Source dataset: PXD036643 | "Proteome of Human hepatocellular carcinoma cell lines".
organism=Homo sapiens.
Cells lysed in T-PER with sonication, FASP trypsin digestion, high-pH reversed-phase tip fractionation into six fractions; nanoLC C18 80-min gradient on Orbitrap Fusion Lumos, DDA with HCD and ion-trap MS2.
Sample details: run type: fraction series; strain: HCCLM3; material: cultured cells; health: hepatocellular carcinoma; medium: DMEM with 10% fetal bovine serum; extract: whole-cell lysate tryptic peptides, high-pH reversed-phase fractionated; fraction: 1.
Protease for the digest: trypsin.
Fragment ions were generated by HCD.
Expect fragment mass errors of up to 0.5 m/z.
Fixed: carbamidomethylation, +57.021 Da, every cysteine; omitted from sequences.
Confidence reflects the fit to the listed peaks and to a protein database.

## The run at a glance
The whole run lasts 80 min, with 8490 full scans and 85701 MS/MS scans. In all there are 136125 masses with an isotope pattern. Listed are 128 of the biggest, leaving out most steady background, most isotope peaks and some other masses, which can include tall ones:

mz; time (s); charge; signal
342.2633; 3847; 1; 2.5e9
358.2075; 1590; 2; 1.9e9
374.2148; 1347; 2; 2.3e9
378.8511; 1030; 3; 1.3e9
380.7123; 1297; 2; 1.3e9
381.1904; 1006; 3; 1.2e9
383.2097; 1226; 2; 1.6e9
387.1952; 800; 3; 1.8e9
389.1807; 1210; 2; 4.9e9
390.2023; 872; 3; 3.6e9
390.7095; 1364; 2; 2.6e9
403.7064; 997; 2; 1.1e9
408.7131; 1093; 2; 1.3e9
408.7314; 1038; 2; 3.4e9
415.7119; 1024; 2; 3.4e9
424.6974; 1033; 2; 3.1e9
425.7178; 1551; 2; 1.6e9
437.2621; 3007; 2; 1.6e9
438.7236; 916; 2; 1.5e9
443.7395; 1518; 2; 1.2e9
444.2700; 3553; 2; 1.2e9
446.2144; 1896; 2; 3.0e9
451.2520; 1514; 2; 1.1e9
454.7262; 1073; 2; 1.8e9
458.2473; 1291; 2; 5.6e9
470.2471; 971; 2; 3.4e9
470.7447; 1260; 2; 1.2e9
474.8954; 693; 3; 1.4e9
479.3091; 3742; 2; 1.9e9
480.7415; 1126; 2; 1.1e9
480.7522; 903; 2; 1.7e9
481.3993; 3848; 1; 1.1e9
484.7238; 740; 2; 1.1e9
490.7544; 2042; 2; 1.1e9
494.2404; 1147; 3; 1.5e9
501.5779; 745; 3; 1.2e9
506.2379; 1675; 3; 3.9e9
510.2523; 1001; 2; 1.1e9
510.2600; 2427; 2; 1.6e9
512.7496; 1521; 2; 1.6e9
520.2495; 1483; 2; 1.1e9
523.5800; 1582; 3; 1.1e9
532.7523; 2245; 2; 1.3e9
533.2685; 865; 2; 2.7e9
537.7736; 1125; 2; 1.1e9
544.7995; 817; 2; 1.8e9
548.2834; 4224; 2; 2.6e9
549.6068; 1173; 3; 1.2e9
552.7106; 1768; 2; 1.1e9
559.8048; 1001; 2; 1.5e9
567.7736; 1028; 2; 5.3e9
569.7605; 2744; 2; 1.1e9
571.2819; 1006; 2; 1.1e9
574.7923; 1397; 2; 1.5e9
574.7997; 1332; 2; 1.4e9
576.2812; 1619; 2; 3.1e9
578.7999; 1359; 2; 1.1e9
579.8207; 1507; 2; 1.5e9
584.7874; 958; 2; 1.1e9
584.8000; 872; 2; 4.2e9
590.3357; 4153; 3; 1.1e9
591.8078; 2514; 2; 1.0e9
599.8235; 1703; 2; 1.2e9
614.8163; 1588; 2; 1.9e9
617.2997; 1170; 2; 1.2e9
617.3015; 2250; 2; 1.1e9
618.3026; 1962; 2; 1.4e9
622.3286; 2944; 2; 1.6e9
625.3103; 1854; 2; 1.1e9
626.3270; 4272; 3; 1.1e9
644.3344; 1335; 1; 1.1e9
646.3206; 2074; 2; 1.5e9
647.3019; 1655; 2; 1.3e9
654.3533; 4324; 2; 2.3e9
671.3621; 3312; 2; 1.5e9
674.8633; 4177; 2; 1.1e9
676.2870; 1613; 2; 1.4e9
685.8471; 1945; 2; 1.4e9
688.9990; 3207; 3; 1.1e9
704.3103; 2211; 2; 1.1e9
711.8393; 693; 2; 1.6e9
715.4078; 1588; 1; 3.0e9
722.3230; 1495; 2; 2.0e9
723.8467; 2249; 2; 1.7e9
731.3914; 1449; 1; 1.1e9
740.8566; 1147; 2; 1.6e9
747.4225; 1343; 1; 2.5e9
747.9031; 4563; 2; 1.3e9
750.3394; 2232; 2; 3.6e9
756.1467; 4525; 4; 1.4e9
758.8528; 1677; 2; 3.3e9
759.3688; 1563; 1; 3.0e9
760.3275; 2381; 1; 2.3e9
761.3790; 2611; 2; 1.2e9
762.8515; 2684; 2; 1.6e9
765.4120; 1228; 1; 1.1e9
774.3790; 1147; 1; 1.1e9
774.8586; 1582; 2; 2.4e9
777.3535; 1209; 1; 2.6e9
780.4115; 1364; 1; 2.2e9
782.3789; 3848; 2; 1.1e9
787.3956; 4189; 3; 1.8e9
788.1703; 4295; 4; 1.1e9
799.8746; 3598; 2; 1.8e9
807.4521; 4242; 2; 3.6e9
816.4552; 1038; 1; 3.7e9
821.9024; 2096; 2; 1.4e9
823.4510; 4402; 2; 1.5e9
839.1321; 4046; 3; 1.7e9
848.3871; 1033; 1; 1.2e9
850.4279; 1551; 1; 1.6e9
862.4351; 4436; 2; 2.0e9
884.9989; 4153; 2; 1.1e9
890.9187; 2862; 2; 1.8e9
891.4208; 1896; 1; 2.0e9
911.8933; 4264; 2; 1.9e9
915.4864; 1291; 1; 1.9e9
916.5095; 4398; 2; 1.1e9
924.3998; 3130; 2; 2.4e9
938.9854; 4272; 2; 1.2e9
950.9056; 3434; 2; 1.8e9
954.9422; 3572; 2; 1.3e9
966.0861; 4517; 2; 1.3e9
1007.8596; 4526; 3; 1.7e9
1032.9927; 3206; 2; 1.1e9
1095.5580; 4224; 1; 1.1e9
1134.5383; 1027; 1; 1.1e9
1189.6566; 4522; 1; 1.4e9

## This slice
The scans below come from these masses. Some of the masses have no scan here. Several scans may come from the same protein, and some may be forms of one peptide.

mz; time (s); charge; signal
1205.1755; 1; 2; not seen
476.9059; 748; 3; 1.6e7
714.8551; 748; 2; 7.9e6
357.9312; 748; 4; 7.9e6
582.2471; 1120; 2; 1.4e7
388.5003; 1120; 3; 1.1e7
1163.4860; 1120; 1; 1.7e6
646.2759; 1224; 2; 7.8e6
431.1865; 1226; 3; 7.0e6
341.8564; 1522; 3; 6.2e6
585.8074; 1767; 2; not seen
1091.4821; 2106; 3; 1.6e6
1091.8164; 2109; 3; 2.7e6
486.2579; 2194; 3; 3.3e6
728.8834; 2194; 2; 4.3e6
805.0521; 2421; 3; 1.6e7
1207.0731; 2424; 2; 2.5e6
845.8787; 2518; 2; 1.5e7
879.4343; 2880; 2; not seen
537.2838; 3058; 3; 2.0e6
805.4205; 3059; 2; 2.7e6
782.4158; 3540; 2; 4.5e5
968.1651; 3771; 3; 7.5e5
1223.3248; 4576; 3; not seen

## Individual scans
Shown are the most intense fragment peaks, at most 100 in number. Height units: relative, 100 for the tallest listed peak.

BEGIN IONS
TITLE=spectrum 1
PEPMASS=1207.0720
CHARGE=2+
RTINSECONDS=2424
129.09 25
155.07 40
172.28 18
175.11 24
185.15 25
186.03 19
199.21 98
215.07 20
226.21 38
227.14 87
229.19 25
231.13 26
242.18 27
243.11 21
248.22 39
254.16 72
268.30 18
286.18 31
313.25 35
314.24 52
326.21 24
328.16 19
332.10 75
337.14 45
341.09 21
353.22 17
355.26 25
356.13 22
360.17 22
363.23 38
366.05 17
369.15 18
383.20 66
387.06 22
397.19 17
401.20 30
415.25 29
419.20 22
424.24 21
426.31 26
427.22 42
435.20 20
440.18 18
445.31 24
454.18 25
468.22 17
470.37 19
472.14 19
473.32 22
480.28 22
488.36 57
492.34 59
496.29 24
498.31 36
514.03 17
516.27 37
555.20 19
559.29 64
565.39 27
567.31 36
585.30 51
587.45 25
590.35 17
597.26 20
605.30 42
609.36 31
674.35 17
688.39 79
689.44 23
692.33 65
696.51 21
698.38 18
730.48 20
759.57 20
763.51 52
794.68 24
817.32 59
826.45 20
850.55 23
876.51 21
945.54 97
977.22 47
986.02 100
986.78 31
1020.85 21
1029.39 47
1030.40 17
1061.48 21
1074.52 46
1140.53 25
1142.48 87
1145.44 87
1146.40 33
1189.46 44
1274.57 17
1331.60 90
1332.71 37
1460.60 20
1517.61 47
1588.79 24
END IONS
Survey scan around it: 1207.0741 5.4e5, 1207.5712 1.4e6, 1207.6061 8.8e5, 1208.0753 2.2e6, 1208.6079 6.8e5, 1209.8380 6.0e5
Peptide: LLESPGVEAGEGEAEKEEAGAQGR
Certainty: 99%
Next best: -
Protein: Phostensin (PPP1R18, Q6NYC8)
Interpreted peaks: y1 175.11, a2 199.21, y2-NH3 215.07, b2 227.14, a3 328.16, y3 360.17, a4 415.25, y5-H2O 470.37, y5 488.36, y6 559.29, b6 597.26, y7 688.39, y7 M+1 689.44, b7 696.51, y15 2+ 759.57, y8 817.32, y9 945.54, y20 2+ 986.02, y21 2+ 1029.39, y10 1074.52, y11 1145.44, y11 M+1 1146.40, y12 1274.57, y13 1331.60, y13 M+1 1332.71, y14 1460.60, y15 1517.61, y16 1588.79

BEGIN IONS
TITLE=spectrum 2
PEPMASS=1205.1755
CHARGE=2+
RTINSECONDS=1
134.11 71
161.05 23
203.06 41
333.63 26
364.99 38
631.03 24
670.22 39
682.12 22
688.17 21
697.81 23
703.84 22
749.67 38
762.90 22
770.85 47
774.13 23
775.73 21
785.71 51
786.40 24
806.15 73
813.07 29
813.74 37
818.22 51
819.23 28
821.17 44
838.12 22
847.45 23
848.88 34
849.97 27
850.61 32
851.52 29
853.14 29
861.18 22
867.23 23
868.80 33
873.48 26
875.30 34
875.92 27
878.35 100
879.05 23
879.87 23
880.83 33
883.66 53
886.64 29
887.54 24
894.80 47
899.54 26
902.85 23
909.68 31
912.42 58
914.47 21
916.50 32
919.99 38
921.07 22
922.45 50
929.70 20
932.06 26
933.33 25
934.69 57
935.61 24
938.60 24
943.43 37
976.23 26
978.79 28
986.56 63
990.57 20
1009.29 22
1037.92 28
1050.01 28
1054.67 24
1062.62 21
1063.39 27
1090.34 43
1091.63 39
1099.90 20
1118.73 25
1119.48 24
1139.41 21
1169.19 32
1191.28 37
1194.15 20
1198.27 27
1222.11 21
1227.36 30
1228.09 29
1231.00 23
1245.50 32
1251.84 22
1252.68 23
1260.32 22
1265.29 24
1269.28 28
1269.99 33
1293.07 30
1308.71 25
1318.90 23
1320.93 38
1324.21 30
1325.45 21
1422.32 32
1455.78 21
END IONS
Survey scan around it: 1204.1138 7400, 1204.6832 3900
Peptide: unassigned

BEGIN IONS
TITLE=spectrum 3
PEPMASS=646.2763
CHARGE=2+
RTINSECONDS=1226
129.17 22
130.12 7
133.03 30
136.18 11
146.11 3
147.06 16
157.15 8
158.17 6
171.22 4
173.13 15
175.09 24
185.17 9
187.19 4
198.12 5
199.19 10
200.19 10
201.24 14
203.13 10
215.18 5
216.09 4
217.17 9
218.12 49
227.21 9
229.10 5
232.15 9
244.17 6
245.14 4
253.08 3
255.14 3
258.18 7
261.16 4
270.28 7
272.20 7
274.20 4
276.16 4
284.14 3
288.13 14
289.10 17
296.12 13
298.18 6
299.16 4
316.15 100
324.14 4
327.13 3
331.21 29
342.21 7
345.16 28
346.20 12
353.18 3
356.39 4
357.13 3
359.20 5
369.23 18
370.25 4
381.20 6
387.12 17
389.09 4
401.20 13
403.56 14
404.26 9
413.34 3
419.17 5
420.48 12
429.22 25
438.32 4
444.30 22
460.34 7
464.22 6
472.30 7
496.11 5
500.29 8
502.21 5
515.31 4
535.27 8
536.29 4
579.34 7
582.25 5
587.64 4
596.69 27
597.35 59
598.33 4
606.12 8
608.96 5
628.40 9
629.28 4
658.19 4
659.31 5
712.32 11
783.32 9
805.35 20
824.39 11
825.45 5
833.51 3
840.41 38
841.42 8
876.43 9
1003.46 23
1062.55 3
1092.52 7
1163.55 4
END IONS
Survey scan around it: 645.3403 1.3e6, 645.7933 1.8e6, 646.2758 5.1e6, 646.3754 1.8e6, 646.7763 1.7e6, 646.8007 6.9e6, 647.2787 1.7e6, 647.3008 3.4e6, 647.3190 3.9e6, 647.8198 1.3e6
Peptide: GACYGADHDLGR
Certainty: 99%
Next best: -
Protein: All-trans-retinol 13,14-reductase (RETSAT, Q6NUM9)
Interpreted peaks: b2 129.17, imm. Y 136.18, y1-H2O 157.15, y1 175.09, y2-NH3 215.18, y2 232.15, a3 261.16, b3 289.10, y3 345.16, y4 460.34, y9 2+ 502.21, y5-H2O 579.34, y10 2+ 582.25, y5 597.35, y5 M+1 598.33, y6 712.32, y7 783.32, y8 840.41, y8 M+1 841.42, y9 1003.46, y10 1163.55

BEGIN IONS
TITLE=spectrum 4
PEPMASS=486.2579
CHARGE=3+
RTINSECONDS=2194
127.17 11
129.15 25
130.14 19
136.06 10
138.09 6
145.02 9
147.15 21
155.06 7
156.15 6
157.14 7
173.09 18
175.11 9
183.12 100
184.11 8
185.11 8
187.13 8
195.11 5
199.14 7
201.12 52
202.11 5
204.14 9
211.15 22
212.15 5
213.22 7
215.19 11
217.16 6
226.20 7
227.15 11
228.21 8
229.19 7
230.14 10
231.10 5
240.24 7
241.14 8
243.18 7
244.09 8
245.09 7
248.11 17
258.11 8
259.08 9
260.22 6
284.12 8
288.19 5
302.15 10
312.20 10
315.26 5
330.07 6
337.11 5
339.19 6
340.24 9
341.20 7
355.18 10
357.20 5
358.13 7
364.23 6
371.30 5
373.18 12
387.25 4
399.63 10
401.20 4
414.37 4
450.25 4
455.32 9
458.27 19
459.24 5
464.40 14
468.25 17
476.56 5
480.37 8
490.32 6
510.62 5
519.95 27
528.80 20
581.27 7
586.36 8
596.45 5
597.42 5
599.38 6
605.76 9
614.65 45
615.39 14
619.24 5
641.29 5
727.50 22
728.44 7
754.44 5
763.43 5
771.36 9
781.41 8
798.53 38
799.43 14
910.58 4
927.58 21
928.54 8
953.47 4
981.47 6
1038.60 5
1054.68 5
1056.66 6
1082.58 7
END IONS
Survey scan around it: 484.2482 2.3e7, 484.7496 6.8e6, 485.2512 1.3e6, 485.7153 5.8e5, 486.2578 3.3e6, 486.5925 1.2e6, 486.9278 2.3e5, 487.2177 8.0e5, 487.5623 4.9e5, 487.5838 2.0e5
Peptide: EVGDEEALRPLTK
Certainty: 99%
Next best: -
Protein: Nestin (NES, P48681)
Interpreted peaks: y1-H2O 129.15, y1 147.15, a2 201.12, b2-H2O 211.15, y2-H2O or y4 2+ 230.14, y2 248.11, y6 2+ 364.23, a4 373.18, b4 401.20, y8-H2O 2+ 455.32, y4 458.27, y4 M+1 459.24, y8 2+ 464.40, y9-H2O 2+ 519.95, y9 2+ 528.80, y10 2+ 586.36, b11 2+ or y11-H2O 2+ 605.76, y11 2+ or y5 614.65, b6-H2O 641.29, y6 727.50, y6 M+1 728.44, y7 798.53, y7 M+1 799.43, y8 927.58, y8 M+1 928.54, b9-H2O 981.47, y9 1056.66

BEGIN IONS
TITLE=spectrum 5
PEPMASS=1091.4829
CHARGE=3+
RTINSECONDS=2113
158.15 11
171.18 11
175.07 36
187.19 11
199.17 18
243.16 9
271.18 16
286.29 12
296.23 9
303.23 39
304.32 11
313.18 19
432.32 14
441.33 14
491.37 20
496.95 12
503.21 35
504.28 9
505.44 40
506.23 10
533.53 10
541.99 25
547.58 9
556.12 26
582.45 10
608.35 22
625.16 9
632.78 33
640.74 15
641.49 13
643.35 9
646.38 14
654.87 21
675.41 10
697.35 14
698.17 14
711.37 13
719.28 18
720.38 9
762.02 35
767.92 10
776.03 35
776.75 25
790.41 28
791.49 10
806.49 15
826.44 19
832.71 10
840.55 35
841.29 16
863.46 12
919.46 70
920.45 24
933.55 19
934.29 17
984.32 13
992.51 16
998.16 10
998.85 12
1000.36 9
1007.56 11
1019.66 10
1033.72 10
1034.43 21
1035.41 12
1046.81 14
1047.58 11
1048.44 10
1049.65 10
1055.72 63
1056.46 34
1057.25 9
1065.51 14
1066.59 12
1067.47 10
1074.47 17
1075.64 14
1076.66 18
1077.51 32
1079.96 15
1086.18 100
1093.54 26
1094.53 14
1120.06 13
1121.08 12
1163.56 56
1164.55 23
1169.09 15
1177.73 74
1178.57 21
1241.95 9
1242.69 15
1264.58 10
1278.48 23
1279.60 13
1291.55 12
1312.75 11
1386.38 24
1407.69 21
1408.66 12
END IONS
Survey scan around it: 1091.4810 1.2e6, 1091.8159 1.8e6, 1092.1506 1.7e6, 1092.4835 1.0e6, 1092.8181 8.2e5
Peptide: RRPGASPTGETPTIEEGEEDEDEASEAEGAR
Certainty: 99%
Next best: -
Protein: Anion exchange protein 2 (SLC4A2, P04920)
Interpreted peaks: y1-NH3 158.15, y1 175.07, b2-NH3 296.23, y3 303.23, b2 or b6 2+ 313.18, y4 432.32, y5 503.21, y5 M+1 504.28, b10 2+ 505.44, b11 2+ 556.12, y11 2+ 582.45, b6-NH3 608.35, b13 2+ 654.87, b14 2+ 711.37, y7 719.28, y7 M+1 720.38, b15 2+ 776.03, y8 790.41, y8 M+1 791.49, b8-NH3 806.49, b16 2+ 840.55, b9-NH3 863.46, y9 919.46, y9 M+1 920.45, b18 2+ 933.55, b10-NH3 992.51, b19 2+ 998.16, y10 1034.43, y10 M+1 1035.41, b20 2+ 1055.72, b11-NH3 1093.54, b11-NH3 M+1 1094.53, b21 2+ 1120.06, y11 1163.56, y11 M+1 1164.55, b22 2+ 1177.73, y12 1278.48, y12 M+1 1279.60, y13 1407.69, y13 M+1 1408.66

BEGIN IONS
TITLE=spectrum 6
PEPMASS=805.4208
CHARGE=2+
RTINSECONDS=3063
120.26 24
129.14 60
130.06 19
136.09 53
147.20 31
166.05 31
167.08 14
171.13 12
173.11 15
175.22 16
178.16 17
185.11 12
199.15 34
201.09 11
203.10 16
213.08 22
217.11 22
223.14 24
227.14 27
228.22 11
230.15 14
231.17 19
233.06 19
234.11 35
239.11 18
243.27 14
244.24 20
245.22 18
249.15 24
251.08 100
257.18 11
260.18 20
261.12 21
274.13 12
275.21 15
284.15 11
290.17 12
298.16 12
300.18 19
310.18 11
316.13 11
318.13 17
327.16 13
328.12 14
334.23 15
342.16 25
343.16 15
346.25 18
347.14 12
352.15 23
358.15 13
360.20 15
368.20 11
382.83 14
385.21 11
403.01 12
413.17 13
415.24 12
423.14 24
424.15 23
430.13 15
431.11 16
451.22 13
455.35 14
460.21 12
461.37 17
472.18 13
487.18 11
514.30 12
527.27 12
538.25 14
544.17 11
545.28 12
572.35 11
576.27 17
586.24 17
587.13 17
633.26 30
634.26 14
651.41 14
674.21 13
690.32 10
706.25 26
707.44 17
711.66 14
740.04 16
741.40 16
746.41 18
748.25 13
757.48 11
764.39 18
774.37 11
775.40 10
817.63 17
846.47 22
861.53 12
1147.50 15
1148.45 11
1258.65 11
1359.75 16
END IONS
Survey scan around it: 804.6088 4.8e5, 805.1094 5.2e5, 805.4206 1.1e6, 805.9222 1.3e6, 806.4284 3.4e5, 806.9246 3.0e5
Peptide: LHTALNNPYYYLK
Certainty: 99%
Next best: -
Protein: Origin recognition complex subunit 3 (ORC3, Q9UBD5)
Interpreted peaks: y1-H2O 129.14, imm. Y 136.09, y1 147.20, a2 223.14, b2-H2O 233.06, b2 251.08, y2 260.18, b3-H2O 334.23, b3 352.15, y3 or b4 423.14, y4 586.24, b6-NH3 633.26, b6-NH3 M+1 634.26, b7-H2O 746.41, b7 764.39, y6 846.47, b8 861.53, y10 1258.65, y11 1359.75

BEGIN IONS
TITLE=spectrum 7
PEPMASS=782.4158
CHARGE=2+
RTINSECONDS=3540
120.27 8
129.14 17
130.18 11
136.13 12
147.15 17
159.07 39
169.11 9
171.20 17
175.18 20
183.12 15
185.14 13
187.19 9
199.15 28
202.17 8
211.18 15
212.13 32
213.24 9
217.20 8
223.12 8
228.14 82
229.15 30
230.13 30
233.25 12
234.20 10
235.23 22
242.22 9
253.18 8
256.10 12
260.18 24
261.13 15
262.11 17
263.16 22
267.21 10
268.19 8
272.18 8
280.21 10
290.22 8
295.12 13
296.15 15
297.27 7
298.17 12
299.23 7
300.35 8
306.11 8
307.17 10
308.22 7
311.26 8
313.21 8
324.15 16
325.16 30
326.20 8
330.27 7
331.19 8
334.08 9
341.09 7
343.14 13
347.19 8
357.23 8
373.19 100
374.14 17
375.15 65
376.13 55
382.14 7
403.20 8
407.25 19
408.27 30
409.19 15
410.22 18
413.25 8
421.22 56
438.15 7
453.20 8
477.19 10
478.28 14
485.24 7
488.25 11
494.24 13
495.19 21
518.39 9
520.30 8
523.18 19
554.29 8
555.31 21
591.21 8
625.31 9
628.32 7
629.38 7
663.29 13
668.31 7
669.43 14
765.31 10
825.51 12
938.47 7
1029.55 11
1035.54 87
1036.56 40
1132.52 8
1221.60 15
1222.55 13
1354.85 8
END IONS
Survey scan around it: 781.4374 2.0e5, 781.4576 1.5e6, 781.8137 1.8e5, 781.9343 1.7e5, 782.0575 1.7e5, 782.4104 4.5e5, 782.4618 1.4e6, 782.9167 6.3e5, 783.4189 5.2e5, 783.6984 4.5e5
Peptide: QTLWPLSIHDPTR
Certainty: 99%
Next best: -
Protein: Tumor protein p63-regulated gene 1-like protein (TPRG1L, Q5T0D9)
Interpreted peaks: imm. W 159.07, y1 175.18, a2 202.17, b2-H2O 212.13, b2 230.13, b3-H2O 325.16, b3 343.14, y3 373.19, y3 M+1 374.14, y7 2+ 413.25, y4 488.25, y9 2+ 518.39, y5 625.31, y7 825.51, y8 938.47, y9 1035.54, y9 M+1 1036.56, y10 1221.60, y10 M+1 1222.55

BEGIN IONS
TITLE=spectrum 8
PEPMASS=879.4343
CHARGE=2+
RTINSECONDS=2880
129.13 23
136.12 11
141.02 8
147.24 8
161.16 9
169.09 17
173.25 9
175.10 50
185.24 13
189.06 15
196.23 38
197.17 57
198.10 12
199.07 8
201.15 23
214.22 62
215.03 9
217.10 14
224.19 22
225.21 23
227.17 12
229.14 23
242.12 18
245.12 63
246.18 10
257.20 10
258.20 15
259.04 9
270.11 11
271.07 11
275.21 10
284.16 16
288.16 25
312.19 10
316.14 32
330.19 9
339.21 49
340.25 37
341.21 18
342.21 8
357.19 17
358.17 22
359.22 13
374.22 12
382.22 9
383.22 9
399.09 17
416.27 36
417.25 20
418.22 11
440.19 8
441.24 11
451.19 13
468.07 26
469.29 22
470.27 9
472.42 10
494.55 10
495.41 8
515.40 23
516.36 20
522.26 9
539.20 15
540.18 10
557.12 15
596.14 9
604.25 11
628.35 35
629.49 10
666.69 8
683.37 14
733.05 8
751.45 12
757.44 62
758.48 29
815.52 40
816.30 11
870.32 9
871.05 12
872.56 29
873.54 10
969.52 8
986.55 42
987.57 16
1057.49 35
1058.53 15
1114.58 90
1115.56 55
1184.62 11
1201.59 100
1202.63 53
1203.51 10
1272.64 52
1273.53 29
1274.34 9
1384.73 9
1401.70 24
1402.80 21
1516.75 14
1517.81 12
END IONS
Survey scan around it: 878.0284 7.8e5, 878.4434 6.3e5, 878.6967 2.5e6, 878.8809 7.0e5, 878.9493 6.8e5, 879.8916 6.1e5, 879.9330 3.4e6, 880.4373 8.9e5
Peptide: QLDEASGANDEIVQLR
Certainty: 99%
Next best: -
Protein: Citron Rho-interacting kinase (CIT, O14578)
Interpreted peaks: y1 175.10, a2 214.22, b2-H2O 224.19, b2-NH3 225.21, b2 242.12, y2 288.16, b3-H2O 339.21, b3 357.19, y3 416.27, y4 515.40, b5-H2O 539.20, b5 557.12, y5 628.35, y5 M+1 629.49, b7-H2O 683.37, y6 757.44, y6 M+1 758.48, y15 2+ 815.52, precursor-H2O 2+ 870.32, y7 872.56, y7 M+1 873.54, y8-NH3 969.52, y8 986.55, y8 M+1 987.57, y9 1057.49, y9 M+1 1058.53, y10 1114.58, y10 M+1 1115.56, y11-NH3 1184.62, y11 1201.59, y11 M+1 1202.63, y12 1272.64, y12 M+1 1273.53, y13 1401.70, y13 M+1 1402.80, y14 1516.75, y14 M+1 1517.81

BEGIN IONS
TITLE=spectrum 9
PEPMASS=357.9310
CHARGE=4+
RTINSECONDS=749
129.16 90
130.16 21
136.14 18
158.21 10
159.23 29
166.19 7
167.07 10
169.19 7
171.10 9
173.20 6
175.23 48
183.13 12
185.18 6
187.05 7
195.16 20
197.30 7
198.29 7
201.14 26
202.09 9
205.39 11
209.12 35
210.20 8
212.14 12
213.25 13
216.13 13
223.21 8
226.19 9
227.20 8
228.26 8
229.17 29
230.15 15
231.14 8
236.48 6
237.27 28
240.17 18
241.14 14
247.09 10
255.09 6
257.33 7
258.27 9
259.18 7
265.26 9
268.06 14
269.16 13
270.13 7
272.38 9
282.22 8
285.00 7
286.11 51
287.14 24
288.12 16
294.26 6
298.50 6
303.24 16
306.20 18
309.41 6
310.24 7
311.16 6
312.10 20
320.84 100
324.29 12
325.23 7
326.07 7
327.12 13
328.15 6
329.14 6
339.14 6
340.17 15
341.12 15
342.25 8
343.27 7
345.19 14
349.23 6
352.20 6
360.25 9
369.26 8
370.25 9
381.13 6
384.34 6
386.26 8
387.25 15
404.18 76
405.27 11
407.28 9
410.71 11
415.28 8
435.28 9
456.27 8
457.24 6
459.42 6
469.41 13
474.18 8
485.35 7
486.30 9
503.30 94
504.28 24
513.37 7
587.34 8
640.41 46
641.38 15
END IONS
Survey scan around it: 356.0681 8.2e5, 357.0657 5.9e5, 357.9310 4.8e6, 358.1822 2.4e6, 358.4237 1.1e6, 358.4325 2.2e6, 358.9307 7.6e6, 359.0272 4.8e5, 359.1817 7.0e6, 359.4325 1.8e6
Peptide: SKEEESVHVTQR
Certainty: 99%
Next best: -
Protein: Origin recognition complex subunit 3 (ORC3, Q9UBD5)
Interpreted peaks: y1 175.23, b2 216.13, y2 303.24, y5 2+ 320.84, b3 345.19, y6 2+ 370.25, y3 404.18, y3 M+1 405.27, b4-H2O 456.27, b4 474.18, y4-H2O 485.35, y4-NH3 486.30, y4 503.30, y4 M+1 504.28, b9 2+ 513.37, y5 640.41, y5 M+1 641.38

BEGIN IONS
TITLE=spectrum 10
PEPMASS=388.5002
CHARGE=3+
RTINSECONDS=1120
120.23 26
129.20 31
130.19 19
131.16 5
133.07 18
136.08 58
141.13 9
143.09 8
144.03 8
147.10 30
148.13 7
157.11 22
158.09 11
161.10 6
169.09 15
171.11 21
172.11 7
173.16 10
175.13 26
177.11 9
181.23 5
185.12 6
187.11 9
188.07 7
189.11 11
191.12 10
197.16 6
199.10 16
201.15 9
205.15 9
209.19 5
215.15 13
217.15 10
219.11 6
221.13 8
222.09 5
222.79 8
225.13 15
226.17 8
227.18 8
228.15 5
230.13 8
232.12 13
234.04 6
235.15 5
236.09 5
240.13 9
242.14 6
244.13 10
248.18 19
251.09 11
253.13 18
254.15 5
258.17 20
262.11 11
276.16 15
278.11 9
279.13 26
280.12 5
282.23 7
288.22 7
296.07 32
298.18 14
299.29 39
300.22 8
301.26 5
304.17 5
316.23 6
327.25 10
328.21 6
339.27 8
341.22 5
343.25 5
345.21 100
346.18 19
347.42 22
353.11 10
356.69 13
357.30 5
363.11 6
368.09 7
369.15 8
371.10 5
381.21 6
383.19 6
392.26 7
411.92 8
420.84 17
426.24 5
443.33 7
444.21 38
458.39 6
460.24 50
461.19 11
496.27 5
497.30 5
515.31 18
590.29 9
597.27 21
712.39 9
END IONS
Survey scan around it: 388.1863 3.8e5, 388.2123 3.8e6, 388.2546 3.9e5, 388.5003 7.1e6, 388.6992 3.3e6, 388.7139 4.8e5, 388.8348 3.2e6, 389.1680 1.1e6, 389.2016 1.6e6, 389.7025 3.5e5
Compared with scan 3, the neutral mass is about 128.06 Da lighter. Recurring here: scan 3's y1, y2, y3, y4, y5 and y6.
Peptide: CYGADHDLGR
Certainty: 99%
Next best: -
Protein: All-trans-retinol 13,14-reductase (RETSAT, Q6NUM9)
Interpreted peaks: a1 133.07, imm. Y 136.08, y1-H2O 157.11, y1 175.13, y2 232.12, a2 296.07, y5 2+ 299.29, y3-H2O 327.25, y3 345.21, a3 or b6 2+ 353.11, y6 2+ 356.69, b3 381.21, y8 2+ 420.84, y4 460.24, y4 M+1 461.19, y5 597.27, y6 712.39

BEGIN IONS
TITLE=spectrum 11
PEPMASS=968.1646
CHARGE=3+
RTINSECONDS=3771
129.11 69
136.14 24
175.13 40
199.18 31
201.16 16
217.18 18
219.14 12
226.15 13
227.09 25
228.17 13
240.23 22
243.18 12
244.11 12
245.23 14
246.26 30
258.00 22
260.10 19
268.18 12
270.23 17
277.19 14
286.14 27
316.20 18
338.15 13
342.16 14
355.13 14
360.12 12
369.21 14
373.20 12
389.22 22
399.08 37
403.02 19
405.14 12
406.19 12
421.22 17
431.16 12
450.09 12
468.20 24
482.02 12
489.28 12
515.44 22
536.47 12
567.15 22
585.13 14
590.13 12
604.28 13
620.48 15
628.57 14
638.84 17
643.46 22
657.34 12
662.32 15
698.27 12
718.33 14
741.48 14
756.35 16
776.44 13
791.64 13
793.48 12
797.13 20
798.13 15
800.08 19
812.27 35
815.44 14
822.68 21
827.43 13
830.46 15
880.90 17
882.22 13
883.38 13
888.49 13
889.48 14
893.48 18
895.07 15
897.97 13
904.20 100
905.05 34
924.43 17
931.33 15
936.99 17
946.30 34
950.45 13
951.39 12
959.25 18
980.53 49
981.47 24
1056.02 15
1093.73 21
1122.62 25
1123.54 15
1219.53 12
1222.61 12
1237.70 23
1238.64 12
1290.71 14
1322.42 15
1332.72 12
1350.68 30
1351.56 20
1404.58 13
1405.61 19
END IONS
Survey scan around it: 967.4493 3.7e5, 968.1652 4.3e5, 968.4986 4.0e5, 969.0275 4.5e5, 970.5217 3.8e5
Peptide: MKEQYLMAISDKDQQLSHLQNLIR
Certainty: 99%
Next best: -
Protein: Golgin subfamily B member 1 (GOLGB1, Q14789)
Interpreted peaks: imm. Y 136.14, y1 175.13, y3 2+ 201.16, b2-NH3 243.18, b2 260.10, y2-H2O 270.23, b3 389.22, y4 515.44, y5 643.46, b5-H2O 662.32, b6 793.48, y13 2+ 797.13, y7 893.48, y15 2+ 897.97, b7 924.43, y8 980.53, y8 M+1 981.47, y9 1093.73, y22 2+ 1322.42, y11-NH3 1332.72

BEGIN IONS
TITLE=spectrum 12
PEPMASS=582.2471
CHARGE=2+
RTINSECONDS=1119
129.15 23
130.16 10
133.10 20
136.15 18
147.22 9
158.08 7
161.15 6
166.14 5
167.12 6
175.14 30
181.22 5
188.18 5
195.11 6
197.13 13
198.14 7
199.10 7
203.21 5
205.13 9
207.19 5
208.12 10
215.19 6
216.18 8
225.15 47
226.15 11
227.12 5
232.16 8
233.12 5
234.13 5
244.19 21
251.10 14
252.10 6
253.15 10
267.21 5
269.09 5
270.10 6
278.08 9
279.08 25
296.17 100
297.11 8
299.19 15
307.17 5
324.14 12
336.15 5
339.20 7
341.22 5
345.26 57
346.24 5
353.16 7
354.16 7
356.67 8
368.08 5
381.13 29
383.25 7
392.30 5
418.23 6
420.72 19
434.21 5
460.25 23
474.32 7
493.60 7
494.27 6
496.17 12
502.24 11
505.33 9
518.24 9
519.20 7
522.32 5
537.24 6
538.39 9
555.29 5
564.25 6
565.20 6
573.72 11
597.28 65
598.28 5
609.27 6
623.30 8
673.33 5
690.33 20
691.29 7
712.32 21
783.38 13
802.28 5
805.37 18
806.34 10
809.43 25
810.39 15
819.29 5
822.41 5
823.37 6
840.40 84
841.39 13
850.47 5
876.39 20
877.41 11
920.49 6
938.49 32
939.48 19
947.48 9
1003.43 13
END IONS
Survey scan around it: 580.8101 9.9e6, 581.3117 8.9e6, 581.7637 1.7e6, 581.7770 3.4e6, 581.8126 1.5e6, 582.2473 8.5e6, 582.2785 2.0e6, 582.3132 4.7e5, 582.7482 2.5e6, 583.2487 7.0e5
Same neutral mass as scan 10, in a different charge state and at about the same time. Shared peaks include scan 10's y2, y3, y4, y5, y5 2+, y6, y6 2+ and y8 2+.
Peptide: CYGADHDLGR
Certainty: 99%
Next best: -
Protein: All-trans-retinol 13,14-reductase (RETSAT, Q6NUM9)
Interpreted peaks: a1 133.10, imm. Y 136.15, y1-NH3 158.08, y1 175.14, y2-NH3 215.19, y2 232.16, a2 296.17, y5 2+ 299.19, b2 324.14, y3 345.26, a3 353.16, y6 2+ 356.67, b3 381.13, y8 2+ 420.72, b4-H2O 434.21, y4 460.25, y9 2+ 502.24, y5 597.28, y5 M+1 598.28, y6 712.32, y7 783.38, b7 819.29, y8-H2O 822.41, y8-NH3 823.37, y8 840.40, y8 M+1 841.39, y9 1003.43

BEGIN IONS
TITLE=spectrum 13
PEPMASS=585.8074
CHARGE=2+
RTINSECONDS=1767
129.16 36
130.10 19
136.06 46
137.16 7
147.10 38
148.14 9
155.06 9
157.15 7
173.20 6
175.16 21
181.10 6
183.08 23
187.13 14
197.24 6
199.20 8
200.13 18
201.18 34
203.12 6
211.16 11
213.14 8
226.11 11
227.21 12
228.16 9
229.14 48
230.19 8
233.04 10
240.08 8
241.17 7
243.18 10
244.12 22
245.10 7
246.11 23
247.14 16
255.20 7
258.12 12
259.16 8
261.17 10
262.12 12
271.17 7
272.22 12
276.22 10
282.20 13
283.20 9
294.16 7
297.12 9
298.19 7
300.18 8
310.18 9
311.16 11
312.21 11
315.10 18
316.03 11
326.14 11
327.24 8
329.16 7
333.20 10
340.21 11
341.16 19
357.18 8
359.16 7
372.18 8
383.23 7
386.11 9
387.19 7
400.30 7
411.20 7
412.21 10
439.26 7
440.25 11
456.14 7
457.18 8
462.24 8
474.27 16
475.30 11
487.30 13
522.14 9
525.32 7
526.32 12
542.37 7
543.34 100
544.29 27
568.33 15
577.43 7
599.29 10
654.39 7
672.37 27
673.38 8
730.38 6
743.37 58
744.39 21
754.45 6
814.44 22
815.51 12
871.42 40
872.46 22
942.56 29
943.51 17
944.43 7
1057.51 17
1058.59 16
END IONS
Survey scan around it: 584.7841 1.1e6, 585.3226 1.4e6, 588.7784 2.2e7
Peptide: LDAGAAEPIASR
Certainty: 99%
Next best: -
Protein: Citron Rho-interacting kinase (CIT, O14578)
Interpreted peaks: y1-H2O 157.15, y1 175.16, a2 201.18, b2-H2O 211.16, b2 229.14, y2-H2O 244.12, y2 262.12, a3 272.22, b3-H2O 282.20, b3 300.18, a4 329.16, y3 333.20, b4 357.18, y7 2+ 372.18, a5 400.30, b5-NH3 411.20, y5-H2O 525.32, y5-NH3 526.32, y5 543.34, y5 M+1 544.29, y6-H2O 654.39, y6 672.37, y6 M+1 673.38, y7 743.37, y7 M+1 744.39, y8 814.44, y8 M+1 815.51, y9 871.42, y9 M+1 872.46, y10 942.56, y10 M+1 943.51, y11 1057.51

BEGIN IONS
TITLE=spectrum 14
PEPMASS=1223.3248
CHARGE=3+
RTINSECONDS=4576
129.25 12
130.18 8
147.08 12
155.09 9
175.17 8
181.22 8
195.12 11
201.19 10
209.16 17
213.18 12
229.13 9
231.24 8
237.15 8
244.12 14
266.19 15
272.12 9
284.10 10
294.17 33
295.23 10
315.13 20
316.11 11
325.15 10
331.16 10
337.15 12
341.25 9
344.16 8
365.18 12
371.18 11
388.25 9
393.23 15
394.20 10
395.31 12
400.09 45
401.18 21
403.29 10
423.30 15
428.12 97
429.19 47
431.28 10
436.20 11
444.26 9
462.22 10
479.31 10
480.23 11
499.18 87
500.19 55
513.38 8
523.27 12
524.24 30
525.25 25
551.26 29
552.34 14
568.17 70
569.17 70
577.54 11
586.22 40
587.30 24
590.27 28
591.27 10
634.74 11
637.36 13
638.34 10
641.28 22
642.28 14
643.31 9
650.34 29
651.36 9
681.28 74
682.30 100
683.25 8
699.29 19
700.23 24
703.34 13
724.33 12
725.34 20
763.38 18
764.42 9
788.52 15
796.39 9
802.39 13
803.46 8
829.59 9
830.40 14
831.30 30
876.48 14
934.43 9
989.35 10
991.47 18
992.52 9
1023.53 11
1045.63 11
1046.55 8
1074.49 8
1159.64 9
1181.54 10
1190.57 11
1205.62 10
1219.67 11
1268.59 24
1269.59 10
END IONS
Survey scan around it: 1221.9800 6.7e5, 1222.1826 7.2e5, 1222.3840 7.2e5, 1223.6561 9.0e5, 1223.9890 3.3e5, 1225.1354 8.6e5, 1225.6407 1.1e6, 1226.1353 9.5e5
Peptide: TLAHGAVLLDLDQQTLPGVAHQVVEQMVISDQIK as its M+1 isotope
Certainty: 98%
Next best: -
Protein: Anion exchange protein 2 (SLC4A2, P04920)
Interpreted peaks: y1 147.08, y3 388.25, b4 423.30, b5-H2O 462.22, b5 480.23, b6 551.26, y5 590.27, y5 M+1 591.27, b7 650.34, b7 M+1 651.36, y6 703.34, b8 763.38, b8 M+1 764.42, y7 802.39, y7 M+1 803.46, b9 876.48, b10 991.47, b10 M+1 992.52, y10 1190.57, b12 1219.67

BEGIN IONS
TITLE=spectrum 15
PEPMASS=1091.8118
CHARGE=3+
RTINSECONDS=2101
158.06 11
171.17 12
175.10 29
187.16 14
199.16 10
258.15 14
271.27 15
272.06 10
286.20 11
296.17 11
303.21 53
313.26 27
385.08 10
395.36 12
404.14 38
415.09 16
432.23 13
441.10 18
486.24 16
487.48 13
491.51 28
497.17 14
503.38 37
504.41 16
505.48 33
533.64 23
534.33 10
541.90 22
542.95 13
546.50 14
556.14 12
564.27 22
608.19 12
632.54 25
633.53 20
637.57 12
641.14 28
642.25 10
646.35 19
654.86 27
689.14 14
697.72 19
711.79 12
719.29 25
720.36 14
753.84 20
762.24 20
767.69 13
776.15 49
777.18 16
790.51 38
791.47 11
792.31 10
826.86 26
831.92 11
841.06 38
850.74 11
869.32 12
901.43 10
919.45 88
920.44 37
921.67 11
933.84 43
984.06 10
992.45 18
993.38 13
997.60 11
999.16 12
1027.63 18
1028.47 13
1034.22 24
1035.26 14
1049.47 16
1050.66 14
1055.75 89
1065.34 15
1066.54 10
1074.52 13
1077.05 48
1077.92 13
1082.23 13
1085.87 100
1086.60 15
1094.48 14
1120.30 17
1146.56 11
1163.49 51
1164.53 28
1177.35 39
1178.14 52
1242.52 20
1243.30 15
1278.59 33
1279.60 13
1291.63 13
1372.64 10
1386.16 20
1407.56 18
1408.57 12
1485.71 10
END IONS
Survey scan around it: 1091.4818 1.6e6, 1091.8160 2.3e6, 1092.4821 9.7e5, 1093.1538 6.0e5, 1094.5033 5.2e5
Peptide: R[+0.9840]RPGASPTGETPTIEEGEEDEDEASEAEGAR
Certainty: 40%
Next best: -
Protein: Anion exchange protein 2 (SLC4A2, P04920), if the peptide is right
Interpreted peaks: y1 175.10, a2 or y3-NH3 286.20, b2-H2O 296.17, y3 303.21, y4 432.23, y5-NH3 486.24, y5 503.38, y5 M+1 504.41, y7 719.29, y7 M+1 720.36, b15 2+ 776.15, y8 790.51, y8 M+1 791.47, b16 2+ 841.06, y9-H2O 901.43, y9 919.45, y9 M+1 920.44, b18 2+ 933.84, b10-H2O 992.45, b10-H2O M+1 993.38, b20 2+ 1055.75, y20 2+ 1082.23, precursor-H2O 3+ 1085.87, y11 1163.49, y11 M+1 1164.53, b22 2+ 1178.14, b23 2+ 1242.52, y12 1278.59, y12 M+1 1279.60, b13-H2O 1291.63, b26 2+ 1386.16, y13 1407.56, y13 M+1 1408.57

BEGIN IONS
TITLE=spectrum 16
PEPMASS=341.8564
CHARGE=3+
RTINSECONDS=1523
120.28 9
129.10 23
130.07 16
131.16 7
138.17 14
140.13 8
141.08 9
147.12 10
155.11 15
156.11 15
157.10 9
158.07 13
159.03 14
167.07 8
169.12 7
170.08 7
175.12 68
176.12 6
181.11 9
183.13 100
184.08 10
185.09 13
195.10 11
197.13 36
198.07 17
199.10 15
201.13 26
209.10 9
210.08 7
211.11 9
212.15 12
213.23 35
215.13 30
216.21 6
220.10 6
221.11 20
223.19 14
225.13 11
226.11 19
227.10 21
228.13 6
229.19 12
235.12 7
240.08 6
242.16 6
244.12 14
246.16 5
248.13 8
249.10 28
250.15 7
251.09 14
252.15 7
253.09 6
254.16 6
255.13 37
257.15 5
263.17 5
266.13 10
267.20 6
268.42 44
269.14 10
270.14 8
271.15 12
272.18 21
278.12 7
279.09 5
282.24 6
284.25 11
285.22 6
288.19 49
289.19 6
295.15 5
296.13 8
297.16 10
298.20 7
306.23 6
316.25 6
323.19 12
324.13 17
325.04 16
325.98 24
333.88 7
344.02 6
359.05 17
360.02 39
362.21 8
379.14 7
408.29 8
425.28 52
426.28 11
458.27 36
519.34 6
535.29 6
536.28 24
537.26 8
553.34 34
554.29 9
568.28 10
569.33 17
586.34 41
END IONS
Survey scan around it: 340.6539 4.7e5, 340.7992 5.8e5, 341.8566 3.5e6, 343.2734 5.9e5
Peptide: EVELQHIR
Certainty: 95%
Next best: -
Protein: Golgin subfamily B member 1 (GOLGB1, Q14789) (or a close relative)
Interpreted peaks: y1 175.12, a2 201.13, b2-H2O 211.11, y3 2+ 213.23, b2 229.19, y2 288.19, y3 425.28, y3 M+1 426.28, y4 553.34, y4 M+1 554.29

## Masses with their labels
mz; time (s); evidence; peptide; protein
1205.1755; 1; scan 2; no label; -
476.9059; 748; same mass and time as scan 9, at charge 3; SKEEESVHVTQR; ORC3
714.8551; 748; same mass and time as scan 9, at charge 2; SKEEESVHVTQR; ORC3
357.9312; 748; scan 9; SKEEESVHVTQR; ORC3
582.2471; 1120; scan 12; CYGADHDLGR; RETSAT
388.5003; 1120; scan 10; CYGADHDLGR; RETSAT
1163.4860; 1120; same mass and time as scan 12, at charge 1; CYGADHDLGR; RETSAT
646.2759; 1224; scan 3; GACYGADHDLGR; RETSAT
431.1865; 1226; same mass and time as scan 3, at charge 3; GACYGADHDLGR; RETSAT
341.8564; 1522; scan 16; EVELQHIR; GOLGB1 (or a close relative)
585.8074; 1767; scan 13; LDAGAAEPIASR; CIT
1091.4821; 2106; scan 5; RRPGASPTGETPTIEEGEEDEDEASEAEGAR; SLC4A2
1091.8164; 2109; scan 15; R[+0.9840]RPGASPTGETPTIEEGEEDEDEASEAEGAR (only a guess); SLC4A2, if the peptide is right
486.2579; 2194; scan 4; EVGDEEALRPLTK; NES
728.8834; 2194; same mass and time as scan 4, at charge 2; EVGDEEALRPLTK; NES
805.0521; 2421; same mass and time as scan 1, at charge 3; LLESPGVEAGEGEAEKEEAGAQGR; PPP1R18
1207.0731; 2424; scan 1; LLESPGVEAGEGEAEKEEAGAQGR; PPP1R18
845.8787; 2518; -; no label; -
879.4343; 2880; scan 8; QLDEASGANDEIVQLR; CIT
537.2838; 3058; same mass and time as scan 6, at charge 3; LHTALNNPYYYLK; ORC3
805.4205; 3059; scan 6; LHTALNNPYYYLK; ORC3
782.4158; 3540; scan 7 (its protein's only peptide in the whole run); QTLWPLSIHDPTR; TPRG1L (rests on one peptide)
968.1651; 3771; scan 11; MKEQYLMAISDKDQQLSHLQNLIR; GOLGB1
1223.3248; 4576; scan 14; TLAHGAVLLDLDQQTLPGVAHQVVEQMVISDQIK as its M+1 isotope; SLC4A2

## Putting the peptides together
- Scans 3, 10 and 12: 2 peptides of All-trans-retinol 13,14-reductase (RETSAT, Q6NUM9). These scans cover residues 532-543 of its 610 residues.
- Scans 5 and 14: 2 peptides of Anion exchange protein 2 (SLC4A2, P04920). These scans cover residues 108-138 and 379-412 of its 1241 residues. Scan 15 may belong here too.
- Scans 6 and 9: 2 peptides of Origin recognition complex subunit 3 (ORC3, Q9UBD5). These scans cover residues 164-175 and 599-611 of its 711 residues.
- Scans 8 and 13: 2 peptides of Citron Rho-interacting kinase (CIT, O14578). These scans cover residues 12-23 and 973-988 of its 2027 residues.
- Scans 11 and 16: 2 peptides of Golgin subfamily B member 1 (GOLGB1, Q14789). These scans cover residues 1070-1077 and 2966-2989 of its 3259 residues. 1 of the peptides could also come from a close relative.